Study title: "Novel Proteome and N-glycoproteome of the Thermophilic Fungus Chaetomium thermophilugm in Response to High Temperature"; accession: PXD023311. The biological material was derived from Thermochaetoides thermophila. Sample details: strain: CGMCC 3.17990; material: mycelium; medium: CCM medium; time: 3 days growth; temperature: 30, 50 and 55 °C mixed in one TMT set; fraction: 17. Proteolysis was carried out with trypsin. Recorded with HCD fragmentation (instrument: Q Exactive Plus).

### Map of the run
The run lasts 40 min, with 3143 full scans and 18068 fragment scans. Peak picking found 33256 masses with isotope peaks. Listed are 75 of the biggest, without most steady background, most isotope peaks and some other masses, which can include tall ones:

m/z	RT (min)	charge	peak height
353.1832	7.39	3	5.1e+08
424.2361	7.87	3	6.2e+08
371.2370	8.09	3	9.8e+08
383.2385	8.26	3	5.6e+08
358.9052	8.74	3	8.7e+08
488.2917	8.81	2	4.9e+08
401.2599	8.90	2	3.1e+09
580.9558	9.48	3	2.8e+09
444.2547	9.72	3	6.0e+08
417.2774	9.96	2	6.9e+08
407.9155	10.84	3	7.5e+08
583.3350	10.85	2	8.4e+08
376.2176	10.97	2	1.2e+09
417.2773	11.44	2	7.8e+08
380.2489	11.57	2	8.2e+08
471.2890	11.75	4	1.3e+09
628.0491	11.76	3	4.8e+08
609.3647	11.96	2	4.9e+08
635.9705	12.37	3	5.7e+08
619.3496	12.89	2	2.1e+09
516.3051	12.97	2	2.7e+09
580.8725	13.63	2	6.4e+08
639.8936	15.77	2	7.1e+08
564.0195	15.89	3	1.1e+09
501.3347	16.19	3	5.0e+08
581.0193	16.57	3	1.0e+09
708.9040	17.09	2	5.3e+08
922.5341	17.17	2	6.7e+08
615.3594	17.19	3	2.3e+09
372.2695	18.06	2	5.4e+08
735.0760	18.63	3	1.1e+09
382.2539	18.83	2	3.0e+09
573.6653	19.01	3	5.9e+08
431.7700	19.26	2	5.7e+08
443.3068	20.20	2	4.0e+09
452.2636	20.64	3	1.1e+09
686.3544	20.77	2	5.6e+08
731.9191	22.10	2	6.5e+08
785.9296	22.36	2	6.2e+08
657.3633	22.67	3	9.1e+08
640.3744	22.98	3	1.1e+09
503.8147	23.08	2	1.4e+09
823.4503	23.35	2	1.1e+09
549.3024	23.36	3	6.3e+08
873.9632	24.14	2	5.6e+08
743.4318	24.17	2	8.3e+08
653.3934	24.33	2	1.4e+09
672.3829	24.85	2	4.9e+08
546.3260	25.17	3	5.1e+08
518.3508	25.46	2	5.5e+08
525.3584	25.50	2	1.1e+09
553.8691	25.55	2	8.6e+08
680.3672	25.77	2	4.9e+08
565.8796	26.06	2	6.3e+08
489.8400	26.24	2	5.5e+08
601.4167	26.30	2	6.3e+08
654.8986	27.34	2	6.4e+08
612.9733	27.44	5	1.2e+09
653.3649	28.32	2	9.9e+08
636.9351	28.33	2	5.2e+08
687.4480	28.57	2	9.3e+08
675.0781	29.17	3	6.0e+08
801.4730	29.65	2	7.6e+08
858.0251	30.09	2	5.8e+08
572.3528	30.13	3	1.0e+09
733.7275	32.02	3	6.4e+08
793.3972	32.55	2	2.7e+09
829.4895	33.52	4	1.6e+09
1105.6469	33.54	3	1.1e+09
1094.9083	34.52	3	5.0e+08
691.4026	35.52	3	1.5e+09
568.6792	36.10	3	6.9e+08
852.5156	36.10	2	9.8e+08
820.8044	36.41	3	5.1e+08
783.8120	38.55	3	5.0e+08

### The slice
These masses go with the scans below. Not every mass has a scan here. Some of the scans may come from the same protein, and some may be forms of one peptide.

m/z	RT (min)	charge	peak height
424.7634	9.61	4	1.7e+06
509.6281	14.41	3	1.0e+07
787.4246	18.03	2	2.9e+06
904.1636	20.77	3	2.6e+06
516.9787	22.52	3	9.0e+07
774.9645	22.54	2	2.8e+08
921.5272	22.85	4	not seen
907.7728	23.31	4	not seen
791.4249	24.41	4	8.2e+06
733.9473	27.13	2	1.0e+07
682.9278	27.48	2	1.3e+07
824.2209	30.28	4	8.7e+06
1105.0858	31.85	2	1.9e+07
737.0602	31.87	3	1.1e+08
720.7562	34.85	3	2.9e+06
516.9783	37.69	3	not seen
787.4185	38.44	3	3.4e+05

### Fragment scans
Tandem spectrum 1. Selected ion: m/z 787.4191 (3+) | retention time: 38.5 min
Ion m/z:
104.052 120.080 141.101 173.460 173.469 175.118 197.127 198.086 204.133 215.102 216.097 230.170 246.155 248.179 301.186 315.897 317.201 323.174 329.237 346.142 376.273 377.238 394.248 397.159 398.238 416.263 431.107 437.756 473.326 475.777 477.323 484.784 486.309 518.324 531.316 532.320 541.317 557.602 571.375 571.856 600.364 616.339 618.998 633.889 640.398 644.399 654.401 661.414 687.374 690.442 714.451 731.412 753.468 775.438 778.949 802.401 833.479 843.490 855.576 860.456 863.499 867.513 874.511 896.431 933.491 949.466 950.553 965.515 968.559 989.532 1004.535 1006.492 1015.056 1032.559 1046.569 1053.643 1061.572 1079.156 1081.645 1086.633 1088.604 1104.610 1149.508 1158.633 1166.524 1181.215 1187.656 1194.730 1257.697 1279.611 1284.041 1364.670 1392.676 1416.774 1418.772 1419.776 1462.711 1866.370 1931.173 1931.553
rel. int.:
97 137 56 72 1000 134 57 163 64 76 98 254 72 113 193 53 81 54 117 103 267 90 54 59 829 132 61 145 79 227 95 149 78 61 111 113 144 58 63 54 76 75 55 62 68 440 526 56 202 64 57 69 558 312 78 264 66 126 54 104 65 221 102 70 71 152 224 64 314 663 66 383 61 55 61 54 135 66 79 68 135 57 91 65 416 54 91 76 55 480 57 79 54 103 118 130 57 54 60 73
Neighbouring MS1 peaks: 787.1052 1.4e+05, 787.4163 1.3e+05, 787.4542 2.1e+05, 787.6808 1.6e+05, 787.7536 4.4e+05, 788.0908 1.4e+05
Peptide: [TMT6plex]-VPDIVNTILC[Carbamidomethyl]GFDAAEGIAR
Certainty: high
Other possibilities: none close
From: Uncharacterized protein (CTHT_0068460, G0SH27, Chaetomium thermophilum)
Peak labels:
  175.118 y1
  246.155 y2
  416.263 y4
  616.339 y6
  687.374 y7
  802.401 y8
  949.466 y9
  1006.492 y10
  1166.524 y11
  1279.611 y12
  1392.676 y13
  329.237 b1
  541.317 b3
  654.401 b4
  753.468 b5
  867.513 b6
  968.559 b7
  1081.645 b8
  1194.730 b9
  1149.508 y11-NH3
  950.553 b7-H2O
  1053.643 a8
  120.080 imm. F
  230.170 intact tag
Likely interfering peptide: [TMT6plex]-SVSLDEIIEIAR, 2+, precursor 787.45. Ions: y6 714.451, b5 731.412, y7 843.490, b6 860.456, y10 1158.633, y11 1257.697

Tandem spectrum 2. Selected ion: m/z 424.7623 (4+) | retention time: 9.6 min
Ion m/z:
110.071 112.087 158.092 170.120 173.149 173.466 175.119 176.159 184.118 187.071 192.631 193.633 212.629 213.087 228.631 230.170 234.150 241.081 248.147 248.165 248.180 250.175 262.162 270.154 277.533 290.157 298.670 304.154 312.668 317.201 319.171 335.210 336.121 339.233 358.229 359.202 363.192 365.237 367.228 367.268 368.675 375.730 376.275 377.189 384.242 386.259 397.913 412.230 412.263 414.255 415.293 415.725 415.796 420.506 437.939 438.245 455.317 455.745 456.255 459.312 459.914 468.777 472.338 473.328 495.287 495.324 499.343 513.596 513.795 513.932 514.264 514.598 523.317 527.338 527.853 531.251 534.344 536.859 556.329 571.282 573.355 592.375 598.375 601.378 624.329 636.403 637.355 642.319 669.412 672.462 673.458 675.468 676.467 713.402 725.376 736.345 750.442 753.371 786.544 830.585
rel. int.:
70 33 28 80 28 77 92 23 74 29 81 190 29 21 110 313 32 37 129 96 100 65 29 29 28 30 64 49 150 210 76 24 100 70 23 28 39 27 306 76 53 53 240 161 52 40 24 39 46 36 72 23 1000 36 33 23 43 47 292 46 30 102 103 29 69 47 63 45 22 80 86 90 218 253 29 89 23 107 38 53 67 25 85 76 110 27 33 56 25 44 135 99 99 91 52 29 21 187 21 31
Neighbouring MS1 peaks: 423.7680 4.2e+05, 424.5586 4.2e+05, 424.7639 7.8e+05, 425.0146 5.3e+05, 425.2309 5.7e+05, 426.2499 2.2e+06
Peptide: [TMT6plex]-HQEEIPK[TMT6plex]K[TMT6plex]
Certainty: high
Other possibilities: none close
From: Uncharacterized protein (CTHT_0046680, G0S9Q0, Chaetomium thermophilum)
Peak labels:
  376.275 y1
  367.268 y2++
  830.585 y3
  415.796 y3++
  277.533 y3+++
  472.338 y4++
  536.859 y5++
  601.378 y6++
  367.228 b1
  184.118 b1++
  495.287 b2
  248.147 b2++
  624.329 b3
  312.668 b3++
  753.371 b4
  377.189 b4++
  527.853 y5-H2O++
  592.375 y6-H2O++
  304.154 b3-NH3++
  736.345 b4-NH3
  368.675 b4-NH3++
  339.233 a1
  725.376 a4
  420.506 precursor-NH3++++
  110.071 imm. H
  230.170 intact tag

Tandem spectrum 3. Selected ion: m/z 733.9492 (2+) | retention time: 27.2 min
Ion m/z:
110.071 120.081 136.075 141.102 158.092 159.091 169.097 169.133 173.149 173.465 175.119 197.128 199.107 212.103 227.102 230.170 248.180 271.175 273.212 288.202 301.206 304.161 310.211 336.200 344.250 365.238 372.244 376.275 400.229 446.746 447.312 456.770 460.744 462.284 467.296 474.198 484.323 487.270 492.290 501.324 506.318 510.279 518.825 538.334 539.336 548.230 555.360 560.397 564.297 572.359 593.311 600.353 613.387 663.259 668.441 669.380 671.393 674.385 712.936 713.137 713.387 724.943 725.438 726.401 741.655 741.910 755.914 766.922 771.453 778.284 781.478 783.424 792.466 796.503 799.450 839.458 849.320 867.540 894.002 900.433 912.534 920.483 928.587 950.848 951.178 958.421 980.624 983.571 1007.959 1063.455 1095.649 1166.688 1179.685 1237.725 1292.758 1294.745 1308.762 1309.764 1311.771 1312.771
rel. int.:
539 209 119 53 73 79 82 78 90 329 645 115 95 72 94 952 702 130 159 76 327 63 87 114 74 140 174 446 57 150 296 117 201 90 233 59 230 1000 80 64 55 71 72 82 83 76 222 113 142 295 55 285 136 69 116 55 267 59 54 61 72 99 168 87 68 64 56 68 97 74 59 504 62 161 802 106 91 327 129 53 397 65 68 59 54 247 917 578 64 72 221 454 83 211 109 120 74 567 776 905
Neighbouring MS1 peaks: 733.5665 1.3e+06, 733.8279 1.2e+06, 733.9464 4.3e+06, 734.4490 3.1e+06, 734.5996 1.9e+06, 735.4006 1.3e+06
Peptide: [TMT6plex]-AADLAQIAPVLR
Certainty: high
Other possibilities: none close
From: Transcription initiation factor IIF subunit alpha-like protein (CTHT_0029340, G0S846, Chaetomium thermophilum)
Peak labels:
  175.119 y1
  288.202 y2
  484.323 y4
  555.360 y5
  668.441 y6
  796.503 y7
  867.540 y8
  980.624 y9
  1095.649 y10
  1166.688 y11
  301.206 b1
  372.244 b2
  487.270 b3
  600.353 b4
  671.393 b5
  799.450 b6
  912.534 b7
  983.571 b8
  1179.685 b10
  158.092 y1-NH3
  271.175 y2-NH3
  467.296 y4-NH3
  538.334 y5-NH3
  273.212 a1
  344.250 a2
  572.359 a4
  771.453 a6
  724.943 precursor-H2O++
  725.438 precursor-NH3++
  141.102 int AP-CO
  169.097 int AP
  169.133 int PV-CO
  197.128 int PV
  310.211 int PVL
  230.170 intact tag

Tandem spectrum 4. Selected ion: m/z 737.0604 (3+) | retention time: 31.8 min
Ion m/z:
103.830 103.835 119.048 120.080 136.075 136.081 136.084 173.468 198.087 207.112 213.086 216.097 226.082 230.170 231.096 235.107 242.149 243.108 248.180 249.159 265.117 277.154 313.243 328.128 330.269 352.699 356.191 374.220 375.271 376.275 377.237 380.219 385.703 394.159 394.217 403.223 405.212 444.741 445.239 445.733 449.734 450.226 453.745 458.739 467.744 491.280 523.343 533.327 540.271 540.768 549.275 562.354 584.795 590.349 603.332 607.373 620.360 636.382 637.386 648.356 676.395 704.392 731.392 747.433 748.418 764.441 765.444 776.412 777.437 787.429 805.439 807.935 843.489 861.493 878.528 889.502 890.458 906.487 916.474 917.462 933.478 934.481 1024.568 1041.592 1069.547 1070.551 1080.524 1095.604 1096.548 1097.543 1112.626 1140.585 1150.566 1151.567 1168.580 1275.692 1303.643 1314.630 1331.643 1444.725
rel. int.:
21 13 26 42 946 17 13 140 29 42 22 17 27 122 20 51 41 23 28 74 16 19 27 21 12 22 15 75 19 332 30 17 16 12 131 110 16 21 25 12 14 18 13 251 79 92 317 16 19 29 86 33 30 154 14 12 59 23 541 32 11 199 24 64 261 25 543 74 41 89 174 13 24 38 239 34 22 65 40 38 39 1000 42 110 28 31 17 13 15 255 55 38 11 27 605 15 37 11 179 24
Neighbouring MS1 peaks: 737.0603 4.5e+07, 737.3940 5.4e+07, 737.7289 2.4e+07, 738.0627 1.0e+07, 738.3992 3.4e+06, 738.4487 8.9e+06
Peptide: [TMT6plex]-FNVNTEYAYIQNFK[TMT6plex]
Certainty: high
Other possibilities: none close
From: Putative microtubule binding protein (CTHT_0022150, G0S410, Chaetomium thermophilum)
Peak labels:
  376.275 y1
  523.343 y2
  637.386 y3
  765.444 y4
  878.528 y5
  1041.592 y6
  1112.626 y7
  1275.692 y8
  377.237 b1
  491.280 b2
  590.349 b3
  704.392 b4
  805.439 b5
  934.481 b6
  1097.543 b7
  1168.580 b8
  1331.643 b9
  1444.725 b10
  620.360 y3-NH3
  747.433 y4-H2O
  748.418 y4-NH3
  861.493 y5-NH3
  1024.568 y6-NH3
  1095.604 y7-NH3
  787.429 b5-H2O
  916.474 b6-H2O
  917.462 b6-NH3
  1080.524 b7-NH3
  1150.566 b8-H2O
  562.354 a3
  676.395 a4
  906.487 a6
  1069.547 a7
  1140.585 a8
  1303.643 a9
  198.087 int NT-H2O
  207.112 int YA-CO
  213.086 int TE-H2O
  216.097 int NT
  231.096 int TE
  235.107 int YA
  242.149 int IQ
  243.108 int QN
  249.159 int YI-CO
  277.154 int YI
  356.191 int IQN
  394.159 int TEY
  405.212 int YIQ
  120.080 imm. F
  136.075 imm. Y
  230.170 intact tag
  1070.551 a7 13C

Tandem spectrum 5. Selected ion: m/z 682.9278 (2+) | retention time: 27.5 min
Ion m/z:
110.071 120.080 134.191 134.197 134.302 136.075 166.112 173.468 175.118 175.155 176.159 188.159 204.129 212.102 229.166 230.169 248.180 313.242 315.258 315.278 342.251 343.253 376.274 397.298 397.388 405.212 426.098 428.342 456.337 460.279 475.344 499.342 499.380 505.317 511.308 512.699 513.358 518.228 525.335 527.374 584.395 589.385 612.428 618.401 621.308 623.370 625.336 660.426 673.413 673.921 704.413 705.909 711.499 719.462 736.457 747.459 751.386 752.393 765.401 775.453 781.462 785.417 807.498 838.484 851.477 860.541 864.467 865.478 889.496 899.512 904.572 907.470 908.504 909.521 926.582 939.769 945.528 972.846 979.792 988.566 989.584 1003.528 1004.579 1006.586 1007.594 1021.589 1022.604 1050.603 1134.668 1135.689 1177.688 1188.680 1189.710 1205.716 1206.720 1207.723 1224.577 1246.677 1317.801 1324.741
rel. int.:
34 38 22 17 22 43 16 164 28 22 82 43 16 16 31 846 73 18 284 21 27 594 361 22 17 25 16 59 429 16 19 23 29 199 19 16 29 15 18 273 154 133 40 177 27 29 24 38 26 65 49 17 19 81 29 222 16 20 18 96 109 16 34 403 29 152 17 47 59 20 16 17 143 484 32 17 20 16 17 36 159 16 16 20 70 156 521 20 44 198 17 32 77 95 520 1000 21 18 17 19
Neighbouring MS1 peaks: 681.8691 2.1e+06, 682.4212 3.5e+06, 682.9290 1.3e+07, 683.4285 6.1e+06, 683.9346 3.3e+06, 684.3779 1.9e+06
Peptide: [TMT6plex]-LLAGYIEK[TMT6plex]
Certainty: high
Other possibilities: none close
From: Uncharacterized protein (CTHT_0004720, G0RXY4, Chaetomium thermophilum)
Peak labels:
  376.274 y1
  505.317 y2
  618.401 y3
  781.462 y4
  838.484 y5
  909.521 y6
  1022.604 y7
  343.253 b1
  456.337 b2
  527.374 b3
  584.395 b4
  747.459 b5
  860.541 b6
  989.584 b7
  315.258 a1
  428.342 a2
  499.380 a3
  719.462 a5
  673.921 precursor-H2O++
  405.212 int LAGY
  136.075 imm. Y
  230.169 intact tag
Likely interfering peptide: [TMT6plex]-ILGFDNVK[TMT6plex], 2+, precursor 682.42. Ions: y2 475.344, b3 513.358, y3 589.385, b4 660.426, y4 704.413, b5 775.453, y5 851.477, b6 889.496, y6 908.504, b7 988.566, y7 1021.589

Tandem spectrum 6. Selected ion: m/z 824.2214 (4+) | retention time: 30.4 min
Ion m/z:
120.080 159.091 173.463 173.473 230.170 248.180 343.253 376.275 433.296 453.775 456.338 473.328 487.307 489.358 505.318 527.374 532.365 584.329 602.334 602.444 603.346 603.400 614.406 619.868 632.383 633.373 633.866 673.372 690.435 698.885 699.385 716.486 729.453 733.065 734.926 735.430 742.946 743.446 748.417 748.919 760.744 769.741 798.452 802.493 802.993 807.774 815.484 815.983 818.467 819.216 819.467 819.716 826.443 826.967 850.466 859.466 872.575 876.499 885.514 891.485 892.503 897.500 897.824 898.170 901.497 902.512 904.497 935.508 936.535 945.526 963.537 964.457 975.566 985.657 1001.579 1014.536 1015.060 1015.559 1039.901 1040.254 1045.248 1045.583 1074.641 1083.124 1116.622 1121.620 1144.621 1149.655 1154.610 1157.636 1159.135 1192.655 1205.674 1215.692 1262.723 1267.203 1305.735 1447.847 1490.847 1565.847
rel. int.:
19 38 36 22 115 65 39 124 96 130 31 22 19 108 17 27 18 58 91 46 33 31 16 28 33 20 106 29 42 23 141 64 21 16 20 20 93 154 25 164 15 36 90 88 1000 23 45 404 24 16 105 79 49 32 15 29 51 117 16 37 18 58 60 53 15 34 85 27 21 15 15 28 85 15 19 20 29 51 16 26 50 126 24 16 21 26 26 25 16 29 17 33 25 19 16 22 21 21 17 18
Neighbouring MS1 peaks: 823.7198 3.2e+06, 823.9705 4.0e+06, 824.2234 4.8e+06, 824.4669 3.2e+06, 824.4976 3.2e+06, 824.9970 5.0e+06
Peptide: none found

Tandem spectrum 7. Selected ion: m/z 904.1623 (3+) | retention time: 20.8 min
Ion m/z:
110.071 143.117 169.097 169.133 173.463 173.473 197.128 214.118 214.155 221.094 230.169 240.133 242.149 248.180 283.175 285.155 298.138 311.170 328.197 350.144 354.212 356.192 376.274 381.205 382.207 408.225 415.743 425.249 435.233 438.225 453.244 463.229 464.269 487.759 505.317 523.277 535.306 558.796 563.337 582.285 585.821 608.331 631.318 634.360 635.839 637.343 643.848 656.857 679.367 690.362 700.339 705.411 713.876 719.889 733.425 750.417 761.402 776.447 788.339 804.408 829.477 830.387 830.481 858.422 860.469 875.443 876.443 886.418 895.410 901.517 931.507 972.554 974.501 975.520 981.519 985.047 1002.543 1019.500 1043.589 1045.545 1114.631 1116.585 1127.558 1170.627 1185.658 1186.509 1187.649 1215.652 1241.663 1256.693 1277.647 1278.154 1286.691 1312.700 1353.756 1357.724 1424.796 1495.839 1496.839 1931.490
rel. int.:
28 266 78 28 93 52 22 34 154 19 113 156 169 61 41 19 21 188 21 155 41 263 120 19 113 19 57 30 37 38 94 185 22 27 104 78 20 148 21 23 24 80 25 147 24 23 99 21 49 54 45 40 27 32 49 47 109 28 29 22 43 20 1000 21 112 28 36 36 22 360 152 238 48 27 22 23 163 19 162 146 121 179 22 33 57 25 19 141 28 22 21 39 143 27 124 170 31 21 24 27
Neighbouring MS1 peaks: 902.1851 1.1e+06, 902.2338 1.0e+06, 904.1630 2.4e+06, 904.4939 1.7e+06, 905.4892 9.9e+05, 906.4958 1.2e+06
Peptide: [TMT6plex]-IANPE[Carbamidomethyl]AYAVAAPAAAAAAPVEEK[TMT6plex]
Certainty: medium
Other possibilities: none close
From: 60S acidic ribosomal protein P0 (CTHT_0067070, G0SGP3, Chaetomium thermophilum), if the peptide is right
Peak labels:
  376.274 y1
  505.317 y2
  634.360 y3
  733.425 y4
  830.481 y5
  415.743 y5++
  901.517 y6
  972.554 y7
  1043.589 y8
  1114.631 y9
  1185.658 y10
  1256.693 y11
  1353.756 y12
  1424.796 y13
  1495.839 y14
  1045.545 b7
  1116.585 b8
  1215.652 b9
  1286.691 b10
  1357.724 b11
  169.097 int AP
  169.133 int PV-CO
  197.128 int PV
  214.118 int AAA
  240.133 int AAP
  242.149 int AVA
  285.155 int AAAA
  311.170 int AAPA
  382.207 int PAAAA
  453.244 int PAAAAA
  230.169 intact tag
  1496.839 y14 13C

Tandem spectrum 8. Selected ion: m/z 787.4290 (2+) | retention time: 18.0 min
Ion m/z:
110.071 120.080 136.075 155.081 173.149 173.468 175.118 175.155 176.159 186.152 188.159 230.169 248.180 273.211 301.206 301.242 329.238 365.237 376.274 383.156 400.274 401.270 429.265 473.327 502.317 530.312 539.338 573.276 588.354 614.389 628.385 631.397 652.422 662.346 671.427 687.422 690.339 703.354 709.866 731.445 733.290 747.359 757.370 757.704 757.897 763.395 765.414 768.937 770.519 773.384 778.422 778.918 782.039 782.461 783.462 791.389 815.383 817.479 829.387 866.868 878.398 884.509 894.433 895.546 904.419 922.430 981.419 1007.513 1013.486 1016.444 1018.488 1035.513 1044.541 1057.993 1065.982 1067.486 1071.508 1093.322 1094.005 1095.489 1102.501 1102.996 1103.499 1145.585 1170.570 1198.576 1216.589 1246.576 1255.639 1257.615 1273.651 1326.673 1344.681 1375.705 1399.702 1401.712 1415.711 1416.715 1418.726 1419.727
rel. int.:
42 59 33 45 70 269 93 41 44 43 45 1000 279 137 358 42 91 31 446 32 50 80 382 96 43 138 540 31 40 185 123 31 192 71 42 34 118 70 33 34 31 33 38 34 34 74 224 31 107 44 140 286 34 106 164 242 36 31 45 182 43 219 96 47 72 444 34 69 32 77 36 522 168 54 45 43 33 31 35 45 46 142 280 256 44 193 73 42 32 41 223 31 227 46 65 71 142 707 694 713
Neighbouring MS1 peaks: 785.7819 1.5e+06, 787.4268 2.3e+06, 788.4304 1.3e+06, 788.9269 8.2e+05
Peptide: [TMT6plex]-AQTC[Carbamidomethyl]TMIYK[TMT6plex]
Certainty: high
Other possibilities: none close
From: GTPase-like protein (CTHT_0046920, G0S9R9, Chaetomium thermophilum)
Peak labels:
  376.274 y1
  539.338 y2
  652.422 y3
  783.462 y4
  884.509 y5
  1044.541 y6
  1145.585 y7
  1273.651 y8
  301.206 b1
  429.265 b2
  530.312 b3
  690.339 b4
  791.389 b5
  922.430 b6
  1035.513 b7
  1198.576 b8
  1255.639 y8-H2O
  773.384 b5-H2O
  904.419 b6-H2O
  1018.488 b7-NH3
  273.211 a1
  401.270 a2
  502.317 a3
  662.346 a4
  763.395 a5
  894.433 a6
  1007.513 a7
  778.422 precursor-H2O++
  778.918 precursor-NH3++
  136.075 imm. Y
  230.169 intact tag

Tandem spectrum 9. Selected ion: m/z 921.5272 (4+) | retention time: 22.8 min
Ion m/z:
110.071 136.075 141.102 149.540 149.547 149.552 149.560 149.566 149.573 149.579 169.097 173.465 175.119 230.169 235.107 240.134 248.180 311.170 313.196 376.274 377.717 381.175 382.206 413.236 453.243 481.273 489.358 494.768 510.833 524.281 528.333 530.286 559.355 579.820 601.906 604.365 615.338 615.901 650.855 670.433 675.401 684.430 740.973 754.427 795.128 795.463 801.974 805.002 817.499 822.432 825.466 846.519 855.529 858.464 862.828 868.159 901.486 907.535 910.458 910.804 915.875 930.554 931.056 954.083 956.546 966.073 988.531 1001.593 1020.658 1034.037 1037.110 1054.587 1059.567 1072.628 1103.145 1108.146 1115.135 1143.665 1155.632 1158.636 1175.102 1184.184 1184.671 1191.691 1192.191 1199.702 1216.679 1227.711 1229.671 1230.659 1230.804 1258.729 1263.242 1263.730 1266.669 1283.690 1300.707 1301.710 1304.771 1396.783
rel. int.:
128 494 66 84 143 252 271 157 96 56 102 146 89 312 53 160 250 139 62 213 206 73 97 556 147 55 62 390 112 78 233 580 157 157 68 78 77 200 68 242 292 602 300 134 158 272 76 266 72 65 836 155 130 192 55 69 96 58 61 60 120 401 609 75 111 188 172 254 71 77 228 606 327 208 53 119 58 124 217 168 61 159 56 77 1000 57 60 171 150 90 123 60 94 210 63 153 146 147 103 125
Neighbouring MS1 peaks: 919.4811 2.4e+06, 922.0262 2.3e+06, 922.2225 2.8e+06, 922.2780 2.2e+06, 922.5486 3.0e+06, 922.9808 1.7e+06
Peptide: [TMT6plex]-IANPEAYAVAAPAAAAAAPVEEK[TMT6plex]K[TMT6plex]E[Carbamidomethyl]EK[TMT6plex]
Certainty: very low
Other possibilities: [TMT6plex]-IANPEAYAVAAPAAAAAAPVEEK[TMT6plex]K[TMT6plex]EE[Carbamidomethyl]K[TMT6plex] [very low]; [TMT6plex]-IANPEAYAVAAPAAAAAAPVEE[Carbamidomethyl]K[TMT6plex]K[TMT6plex]EEK[TMT6plex] [very low]; [TMT6plex]-IANPEAYAVAAPAAAAAAPVE[Carbamidomethyl]EK[TMT6plex]K[TMT6plex]EEK[TMT6plex] [very low]
Same sequence; the site is what is uncertain.
From: 60S acidic ribosomal protein P0 (CTHT_0067070, G0SGP3, Chaetomium thermophilum), if the peptide is right
Peak labels for the leading candidate:
  376.274 y1
  930.554 y9++
  966.073 y10++
  1001.593 y11++
  1037.110 y12++
  1072.628 y13++
  1108.146 y14++
  1143.665 y15++
  1192.191 y16++
  795.128 y16+++
  1227.711 y17++
  528.333 b3
  754.427 b5
  825.466 b6
  988.531 b7
  1059.567 b8
  1158.636 b9
  1229.671 b10
  1300.707 b11
  1283.690 b11-NH3
  240.134 int AAP
  311.170 int AAPA
  382.206 int PAAAA
  453.243 int PAAAAA
  136.075 imm. Y
  230.169 intact tag
  795.463 y16+++ 13C
  931.056 y9++ 13C
  1301.710 b11 13C

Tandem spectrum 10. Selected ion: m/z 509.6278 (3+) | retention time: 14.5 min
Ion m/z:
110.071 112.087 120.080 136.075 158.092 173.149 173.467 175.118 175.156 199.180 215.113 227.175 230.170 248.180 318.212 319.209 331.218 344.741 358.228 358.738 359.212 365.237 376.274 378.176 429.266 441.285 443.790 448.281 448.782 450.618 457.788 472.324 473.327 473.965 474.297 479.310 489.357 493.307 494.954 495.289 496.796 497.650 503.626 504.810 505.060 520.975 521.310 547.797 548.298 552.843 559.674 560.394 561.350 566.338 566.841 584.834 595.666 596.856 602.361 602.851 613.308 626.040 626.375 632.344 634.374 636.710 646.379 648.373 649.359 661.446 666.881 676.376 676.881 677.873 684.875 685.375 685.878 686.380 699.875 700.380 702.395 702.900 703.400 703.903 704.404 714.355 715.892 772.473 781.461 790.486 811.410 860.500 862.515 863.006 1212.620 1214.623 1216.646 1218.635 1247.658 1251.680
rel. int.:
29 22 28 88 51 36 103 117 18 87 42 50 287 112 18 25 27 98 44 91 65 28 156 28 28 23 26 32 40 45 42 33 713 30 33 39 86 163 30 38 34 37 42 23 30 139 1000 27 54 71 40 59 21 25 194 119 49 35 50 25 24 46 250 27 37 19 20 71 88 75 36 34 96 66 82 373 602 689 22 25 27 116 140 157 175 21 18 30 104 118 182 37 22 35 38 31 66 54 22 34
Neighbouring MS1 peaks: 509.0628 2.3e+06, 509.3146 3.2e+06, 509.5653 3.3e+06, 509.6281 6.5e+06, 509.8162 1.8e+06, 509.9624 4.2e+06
Peptide: [TMT6plex]-EK[TMT6plex]PTAFYGR
Certainty: high
Other possibilities: none close
From: Transcription initiation factor IIF subunit alpha-like protein (CTHT_0029340, G0S846, Chaetomium thermophilum)
Peak labels:
  175.118 y1
  613.308 y5
  714.355 y6
  811.410 y7
  584.834 y8++
  359.212 b1
  358.738 b2++
  457.788 b4++
  493.307 b5++
  566.841 b6++
  648.373 b7++
  676.881 b8++
  158.092 y1-NH3
  215.113 y2-NH3
  378.176 y3-NH3
  448.782 b4-H2O++
  331.218 a1
  503.626 precursor-H2O+++
  112.087 imm. R-NH3
  120.080 imm. F
  136.075 imm. Y
  230.170 intact tag

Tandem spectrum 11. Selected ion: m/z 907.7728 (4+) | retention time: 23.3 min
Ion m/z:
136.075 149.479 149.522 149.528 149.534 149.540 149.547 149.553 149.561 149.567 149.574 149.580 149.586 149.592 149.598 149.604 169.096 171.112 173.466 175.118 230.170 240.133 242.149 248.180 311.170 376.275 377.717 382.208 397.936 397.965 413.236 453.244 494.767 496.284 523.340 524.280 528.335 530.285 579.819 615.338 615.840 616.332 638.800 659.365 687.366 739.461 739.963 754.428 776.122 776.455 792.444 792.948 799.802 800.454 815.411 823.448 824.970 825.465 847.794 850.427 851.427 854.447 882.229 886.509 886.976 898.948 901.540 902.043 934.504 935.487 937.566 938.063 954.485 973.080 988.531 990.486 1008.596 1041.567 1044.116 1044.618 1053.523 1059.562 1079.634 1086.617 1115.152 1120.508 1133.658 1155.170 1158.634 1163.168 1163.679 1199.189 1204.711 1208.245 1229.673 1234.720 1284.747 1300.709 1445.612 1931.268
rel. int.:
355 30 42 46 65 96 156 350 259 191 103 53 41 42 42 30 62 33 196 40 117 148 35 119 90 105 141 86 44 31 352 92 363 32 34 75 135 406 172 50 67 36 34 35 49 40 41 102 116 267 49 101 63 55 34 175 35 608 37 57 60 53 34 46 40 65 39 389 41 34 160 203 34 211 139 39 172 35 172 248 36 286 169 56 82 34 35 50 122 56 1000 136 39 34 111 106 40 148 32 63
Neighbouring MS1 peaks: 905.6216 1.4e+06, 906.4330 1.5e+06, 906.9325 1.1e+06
Peptide: [TMT6plex]-IANPEAYAVAAPAAAAAAPVEEK[TMT6plex]K[TMT6plex]EEK[TMT6plex] via the M+2 peak
Certainty: high
Other possibilities: none close
From: 60S acidic ribosomal protein P0 (CTHT_0067070, G0SGP3, Chaetomium thermophilum)
Peak labels:
  376.275 y1
  739.461 y6++
  902.043 y9++
  937.566 y10++
  973.080 y11++
  1008.596 y12++
  1044.116 y13++
  1079.634 y14++
  1115.152 y15++
  1163.679 y16++
  776.122 y16+++
  1199.189 y17++
  799.802 y17+++
  1234.720 y18++
  528.335 b3
  754.428 b5
  825.465 b6
  988.531 b7
  1059.562 b8
  1158.634 b9
  1229.673 b10
  1300.709 b11
  1155.170 y16-NH3++
  169.096 int AP
  171.112 int AV
  240.133 int AAP
  242.149 int AVA
  311.170 int AAPA
  382.208 int PAAAA
  453.244 int PAAAAA
  136.075 imm. Y
  230.170 intact tag
  739.963 y6++ 13C
  776.455 y16+++ 13C
  938.063 y10++ 13C
  1044.618 y13++ 13C

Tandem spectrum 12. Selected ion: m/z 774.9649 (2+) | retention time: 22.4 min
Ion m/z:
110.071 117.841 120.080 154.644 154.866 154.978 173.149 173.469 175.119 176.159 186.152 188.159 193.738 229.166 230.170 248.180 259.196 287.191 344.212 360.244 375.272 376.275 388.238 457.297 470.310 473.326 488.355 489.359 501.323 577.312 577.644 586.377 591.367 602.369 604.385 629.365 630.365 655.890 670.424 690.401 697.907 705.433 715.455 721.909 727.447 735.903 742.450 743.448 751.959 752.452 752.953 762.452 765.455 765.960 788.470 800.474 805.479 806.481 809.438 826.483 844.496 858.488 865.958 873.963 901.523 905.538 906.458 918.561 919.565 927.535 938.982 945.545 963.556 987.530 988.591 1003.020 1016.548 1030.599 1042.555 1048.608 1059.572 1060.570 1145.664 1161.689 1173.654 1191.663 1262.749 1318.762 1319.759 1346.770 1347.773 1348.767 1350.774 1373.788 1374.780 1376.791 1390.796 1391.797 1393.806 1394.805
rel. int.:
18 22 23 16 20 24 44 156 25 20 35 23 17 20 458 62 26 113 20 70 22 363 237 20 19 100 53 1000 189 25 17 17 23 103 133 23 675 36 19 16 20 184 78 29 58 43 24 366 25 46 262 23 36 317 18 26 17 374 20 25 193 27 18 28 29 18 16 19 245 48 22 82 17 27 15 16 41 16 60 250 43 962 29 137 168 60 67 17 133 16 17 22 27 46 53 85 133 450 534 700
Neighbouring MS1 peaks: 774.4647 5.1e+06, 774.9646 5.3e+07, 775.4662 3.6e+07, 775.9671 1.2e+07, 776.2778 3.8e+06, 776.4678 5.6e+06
Peptide: [TMT6plex]-GTIEITTDIK[TMT6plex]
Certainty: high
Other possibilities: none close
From: 60S acidic ribosomal protein P0 (CTHT_0067070, G0SGP3, Chaetomium thermophilum)
Peak labels:
  376.275 y1
  489.359 y2
  604.385 y3
  705.433 y4
  806.481 y5
  919.565 y6
  1048.608 y7
  1161.689 y8
  1262.749 y9
  287.191 b1
  388.238 b2
  501.323 b3
  630.365 b4
  743.448 b5
  844.496 b6
  945.545 b7
  1060.570 b8
  1173.654 b9
  586.377 y3-H2O
  788.470 y5-H2O
  1030.599 y7-H2O
  826.483 b6-H2O
  927.535 b7-H2O
  1042.555 b8-H2O
  259.196 a1
  360.244 a2
  473.326 a3
  602.369 a4
  715.455 a5
  1145.664 a9
  765.960 precursor-H2O++
  230.170 intact tag

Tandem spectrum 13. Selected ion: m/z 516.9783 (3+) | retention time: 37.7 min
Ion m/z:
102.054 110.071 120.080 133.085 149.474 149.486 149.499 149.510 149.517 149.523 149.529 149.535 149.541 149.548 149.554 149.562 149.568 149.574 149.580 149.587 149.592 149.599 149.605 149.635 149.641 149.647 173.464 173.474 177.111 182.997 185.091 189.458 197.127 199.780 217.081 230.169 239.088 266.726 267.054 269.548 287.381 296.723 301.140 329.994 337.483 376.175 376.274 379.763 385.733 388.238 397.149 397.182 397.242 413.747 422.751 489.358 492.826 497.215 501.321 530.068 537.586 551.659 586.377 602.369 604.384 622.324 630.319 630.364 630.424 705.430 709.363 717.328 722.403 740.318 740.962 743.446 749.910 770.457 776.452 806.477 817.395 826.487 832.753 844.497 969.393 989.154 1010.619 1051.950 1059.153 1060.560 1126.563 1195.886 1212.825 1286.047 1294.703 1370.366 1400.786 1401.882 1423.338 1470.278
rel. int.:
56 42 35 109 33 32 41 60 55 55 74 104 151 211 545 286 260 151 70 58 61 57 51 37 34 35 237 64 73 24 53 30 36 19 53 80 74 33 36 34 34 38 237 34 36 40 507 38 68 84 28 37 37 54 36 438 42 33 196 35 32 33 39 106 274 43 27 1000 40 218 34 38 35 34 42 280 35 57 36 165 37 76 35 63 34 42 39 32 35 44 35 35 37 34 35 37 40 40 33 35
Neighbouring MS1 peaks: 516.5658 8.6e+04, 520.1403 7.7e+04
The same neutral mass as scan 12, in a different charge state, but 15 min later. Recurring here: that scan's b5, b6, b8, y1, y2, y3, y4 and y5.
Peptide: [TMT6plex]-GTIEITTDIK[TMT6plex]
Certainty: high
Other possibilities: none close
From: 60S acidic ribosomal protein P0 (CTHT_0067070, G0SGP3, Chaetomium thermophilum)
Peak labels:
  376.274 y1
  489.358 y2
  604.384 y3
  705.430 y4
  806.477 y5
  388.238 b2
  501.321 b3
  630.364 b4
  743.446 b5
  844.497 b6
  1060.560 b8
  586.377 y3-H2O
  826.487 b6-H2O
  602.369 a4
  102.054 imm. E
  230.169 intact tag

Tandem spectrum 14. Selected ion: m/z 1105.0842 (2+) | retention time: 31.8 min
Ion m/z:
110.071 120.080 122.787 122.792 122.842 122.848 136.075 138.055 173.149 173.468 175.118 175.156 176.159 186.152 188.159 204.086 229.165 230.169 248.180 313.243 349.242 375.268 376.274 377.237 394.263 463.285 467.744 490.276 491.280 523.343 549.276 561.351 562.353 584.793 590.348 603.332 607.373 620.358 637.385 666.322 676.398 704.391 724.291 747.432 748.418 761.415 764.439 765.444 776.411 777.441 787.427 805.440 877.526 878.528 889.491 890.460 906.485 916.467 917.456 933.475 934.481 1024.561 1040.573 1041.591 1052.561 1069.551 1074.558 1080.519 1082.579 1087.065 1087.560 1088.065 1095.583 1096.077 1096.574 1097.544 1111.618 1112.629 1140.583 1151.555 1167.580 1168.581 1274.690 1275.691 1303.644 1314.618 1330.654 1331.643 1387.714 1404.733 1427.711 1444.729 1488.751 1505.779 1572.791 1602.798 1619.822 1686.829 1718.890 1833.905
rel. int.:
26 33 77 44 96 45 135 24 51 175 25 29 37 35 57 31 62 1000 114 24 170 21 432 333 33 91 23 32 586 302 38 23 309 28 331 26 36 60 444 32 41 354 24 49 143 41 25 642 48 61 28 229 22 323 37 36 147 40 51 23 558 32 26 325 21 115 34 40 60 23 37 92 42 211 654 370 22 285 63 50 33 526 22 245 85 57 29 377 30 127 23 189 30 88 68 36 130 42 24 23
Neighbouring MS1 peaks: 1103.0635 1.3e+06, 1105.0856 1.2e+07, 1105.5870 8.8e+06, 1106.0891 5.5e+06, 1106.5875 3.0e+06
The same neutral mass as scan 4, at another charge and at about the same time. Shared peaks include that scan's y1, y2, y3, y4, y5, y6, y7 and y8.
Peptide: [TMT6plex]-FNVNTEYAYIQNFK[TMT6plex]
Certainty: high
Other possibilities: none close
From: Putative microtubule binding protein (CTHT_0022150, G0S410, Chaetomium thermophilum)
Peak labels:
  376.274 y1
  523.343 y2
  637.385 y3
  765.444 y4
  878.528 y5
  1041.591 y6
  1112.629 y7
  1275.691 y8
  1404.733 y9
  1505.779 y10
  1619.822 y11
  1718.890 y12
  377.237 b1
  491.280 b2
  590.348 b3
  704.391 b4
  805.440 b5
  934.481 b6
  1097.544 b7
  1168.581 b8
  1331.643 b9
  1444.729 b10
  1572.791 b11
  1686.829 b12
  1833.905 b13
  620.358 y3-NH3
  747.432 y4-H2O
  748.418 y4-NH3
  1024.561 y6-NH3
  1387.714 y9-NH3
  1488.751 y10-NH3
  1602.798 y11-NH3
  787.427 b5-H2O
  916.467 b6-H2O
  917.456 b6-NH3
  1080.519 b7-NH3
  1151.555 b8-NH3
  1314.618 b9-NH3
  1427.711 b10-NH3
  349.242 a1
  463.285 a2
  562.353 a3
  676.398 a4
  777.441 a5
  906.485 a6
  1069.551 a7
  1140.583 a8
  1303.644 a9
  1096.077 precursor-H2O++
  1096.574 precursor-NH3++
  120.080 imm. F
  136.075 imm. Y
  230.169 intact tag

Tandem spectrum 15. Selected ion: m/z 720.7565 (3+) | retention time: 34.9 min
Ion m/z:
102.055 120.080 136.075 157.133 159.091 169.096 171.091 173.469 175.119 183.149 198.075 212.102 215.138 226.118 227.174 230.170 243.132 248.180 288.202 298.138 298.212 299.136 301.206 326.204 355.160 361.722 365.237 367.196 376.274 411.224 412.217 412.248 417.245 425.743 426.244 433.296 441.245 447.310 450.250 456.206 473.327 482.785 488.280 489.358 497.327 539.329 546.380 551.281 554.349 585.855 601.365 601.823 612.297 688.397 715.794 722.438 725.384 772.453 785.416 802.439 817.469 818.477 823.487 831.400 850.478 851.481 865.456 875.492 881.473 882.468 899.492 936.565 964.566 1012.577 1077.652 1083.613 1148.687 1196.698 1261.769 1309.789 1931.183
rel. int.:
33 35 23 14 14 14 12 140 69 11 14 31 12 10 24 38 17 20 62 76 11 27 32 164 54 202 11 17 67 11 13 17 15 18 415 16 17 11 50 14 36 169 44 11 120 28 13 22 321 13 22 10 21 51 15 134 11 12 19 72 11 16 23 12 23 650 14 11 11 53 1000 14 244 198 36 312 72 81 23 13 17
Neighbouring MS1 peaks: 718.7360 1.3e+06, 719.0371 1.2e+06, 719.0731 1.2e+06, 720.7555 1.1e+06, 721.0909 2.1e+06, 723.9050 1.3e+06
Peptide: [TMT6plex]-APVGPAELLALPNSLAELR
Certainty: high
Other possibilities: none close
From: tRNA-intron lyase (CTHT_0069270, G0SHA1, Chaetomium thermophilum)
Peak labels:
  175.119 y1
  288.202 y2
  417.245 y3
  488.280 y4
  601.365 y5
  688.397 y6
  802.439 y7
  899.492 y8
  450.250 y8++
  1012.577 y9
  1083.613 y10
  1196.698 y11
  1309.789 y12
  301.206 b1
  497.327 b3
  554.349 b4
  722.438 b6
  851.481 b7
  964.566 b8
  1077.652 b9
  1148.687 b10
  1261.769 b11
  785.416 y7-NH3
  881.473 y8-H2O
  882.468 y8-NH3
  441.245 y8-H2O++
  823.487 a7
  936.565 a8
  169.096 int PA
  212.102 int PN
  215.138 int EL-CO
  226.118 int GPA
  227.174 int LL
  243.132 int EL
  298.138 int PAE
  298.212 int LLA
  299.136 int PNS
  355.160 int GPAE
  411.224 int PAEL
  412.217 int LPNS
  551.281 int PVGPAE
  612.297 int PNSLAE
  102.055 imm. E
  230.170 intact tag

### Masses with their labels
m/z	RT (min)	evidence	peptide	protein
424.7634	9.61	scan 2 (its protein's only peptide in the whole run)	[TMT6plex]-HQEEIPK[TMT6plex]K[TMT6plex]	Uncharacterized protein (G0S9Q0) (rests on one peptide)
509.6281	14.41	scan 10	[TMT6plex]-EK[TMT6plex]PTAFYGR	Transcription initiation factor IIF subunit alpha-like protein (G0S846)
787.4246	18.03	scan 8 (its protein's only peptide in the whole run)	[TMT6plex]-AQTC[Carbamidomethyl]TMIYK[TMT6plex]	GTPase-like protein (G0S9R9) (rests on one peptide)
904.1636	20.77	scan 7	[TMT6plex]-IANPE[Carbamidomethyl]AYAVAAPAAAAAAPVEEK[TMT6plex] (uncertain)	60S acidic ribosomal protein P0 (G0SGP3), if the peptide is right
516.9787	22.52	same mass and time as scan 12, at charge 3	[TMT6plex]-GTIEITTDIK[TMT6plex]	60S acidic ribosomal protein P0 (G0SGP3)
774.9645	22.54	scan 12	[TMT6plex]-GTIEITTDIK[TMT6plex]	60S acidic ribosomal protein P0 (G0SGP3)
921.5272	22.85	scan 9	[TMT6plex]-IANPEAYAVAAPAAAAAAPVEEK[TMT6plex]K[TMT6plex]E[Carbamidomethyl]EK[TMT6plex] (only a guess)	60S acidic ribosomal protein P0 (G0SGP3), if the peptide is right
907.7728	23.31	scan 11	[TMT6plex]-IANPEAYAVAAPAAAAAAPVEEK[TMT6plex]K[TMT6plex]EEK[TMT6plex] via the M+2 peak	60S acidic ribosomal protein P0 (G0SGP3)
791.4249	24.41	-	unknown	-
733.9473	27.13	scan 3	[TMT6plex]-AADLAQIAPVLR	Transcription initiation factor IIF subunit alpha-like protein (G0S846)
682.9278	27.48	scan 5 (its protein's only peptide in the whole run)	[TMT6plex]-LLAGYIEK[TMT6plex]	Uncharacterized protein (G0RXY4) (rests on one peptide)
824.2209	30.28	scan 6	unknown	-
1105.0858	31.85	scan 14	[TMT6plex]-FNVNTEYAYIQNFK[TMT6plex]	Putative microtubule binding protein (G0S410)
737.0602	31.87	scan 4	[TMT6plex]-FNVNTEYAYIQNFK[TMT6plex]	Putative microtubule binding protein (G0S410)
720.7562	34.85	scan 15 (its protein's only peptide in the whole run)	[TMT6plex]-APVGPAELLALPNSLAELR	tRNA-intron lyase (G0SHA1) (rests on one peptide)
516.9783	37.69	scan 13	[TMT6plex]-GTIEITTDIK[TMT6plex]	60S acidic ribosomal protein P0 (G0SGP3)
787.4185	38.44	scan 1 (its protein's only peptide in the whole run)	[TMT6plex]-VPDIVNTILC[Carbamidomethyl]GFDAAEGIAR	Uncharacterized protein (G0SH27) (rests on one peptide)

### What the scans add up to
- Scans 3 and 10: 2 peptides of Transcription initiation factor IIF subunit alpha-like protein (CTHT_0029340, G0S846, Chaetomium thermophilum). These scans cover residues 199-210 and 224-232 of its 758 residues.
- Scans 11, 12 and 13: 2 peptides of 60S acidic ribosomal protein P0 (CTHT_0067070, G0SGP3, Chaetomium thermophilum). These scans cover residues 148-157 and 267-293 of its 312 residues. Scans 7 and 9 may belong here too.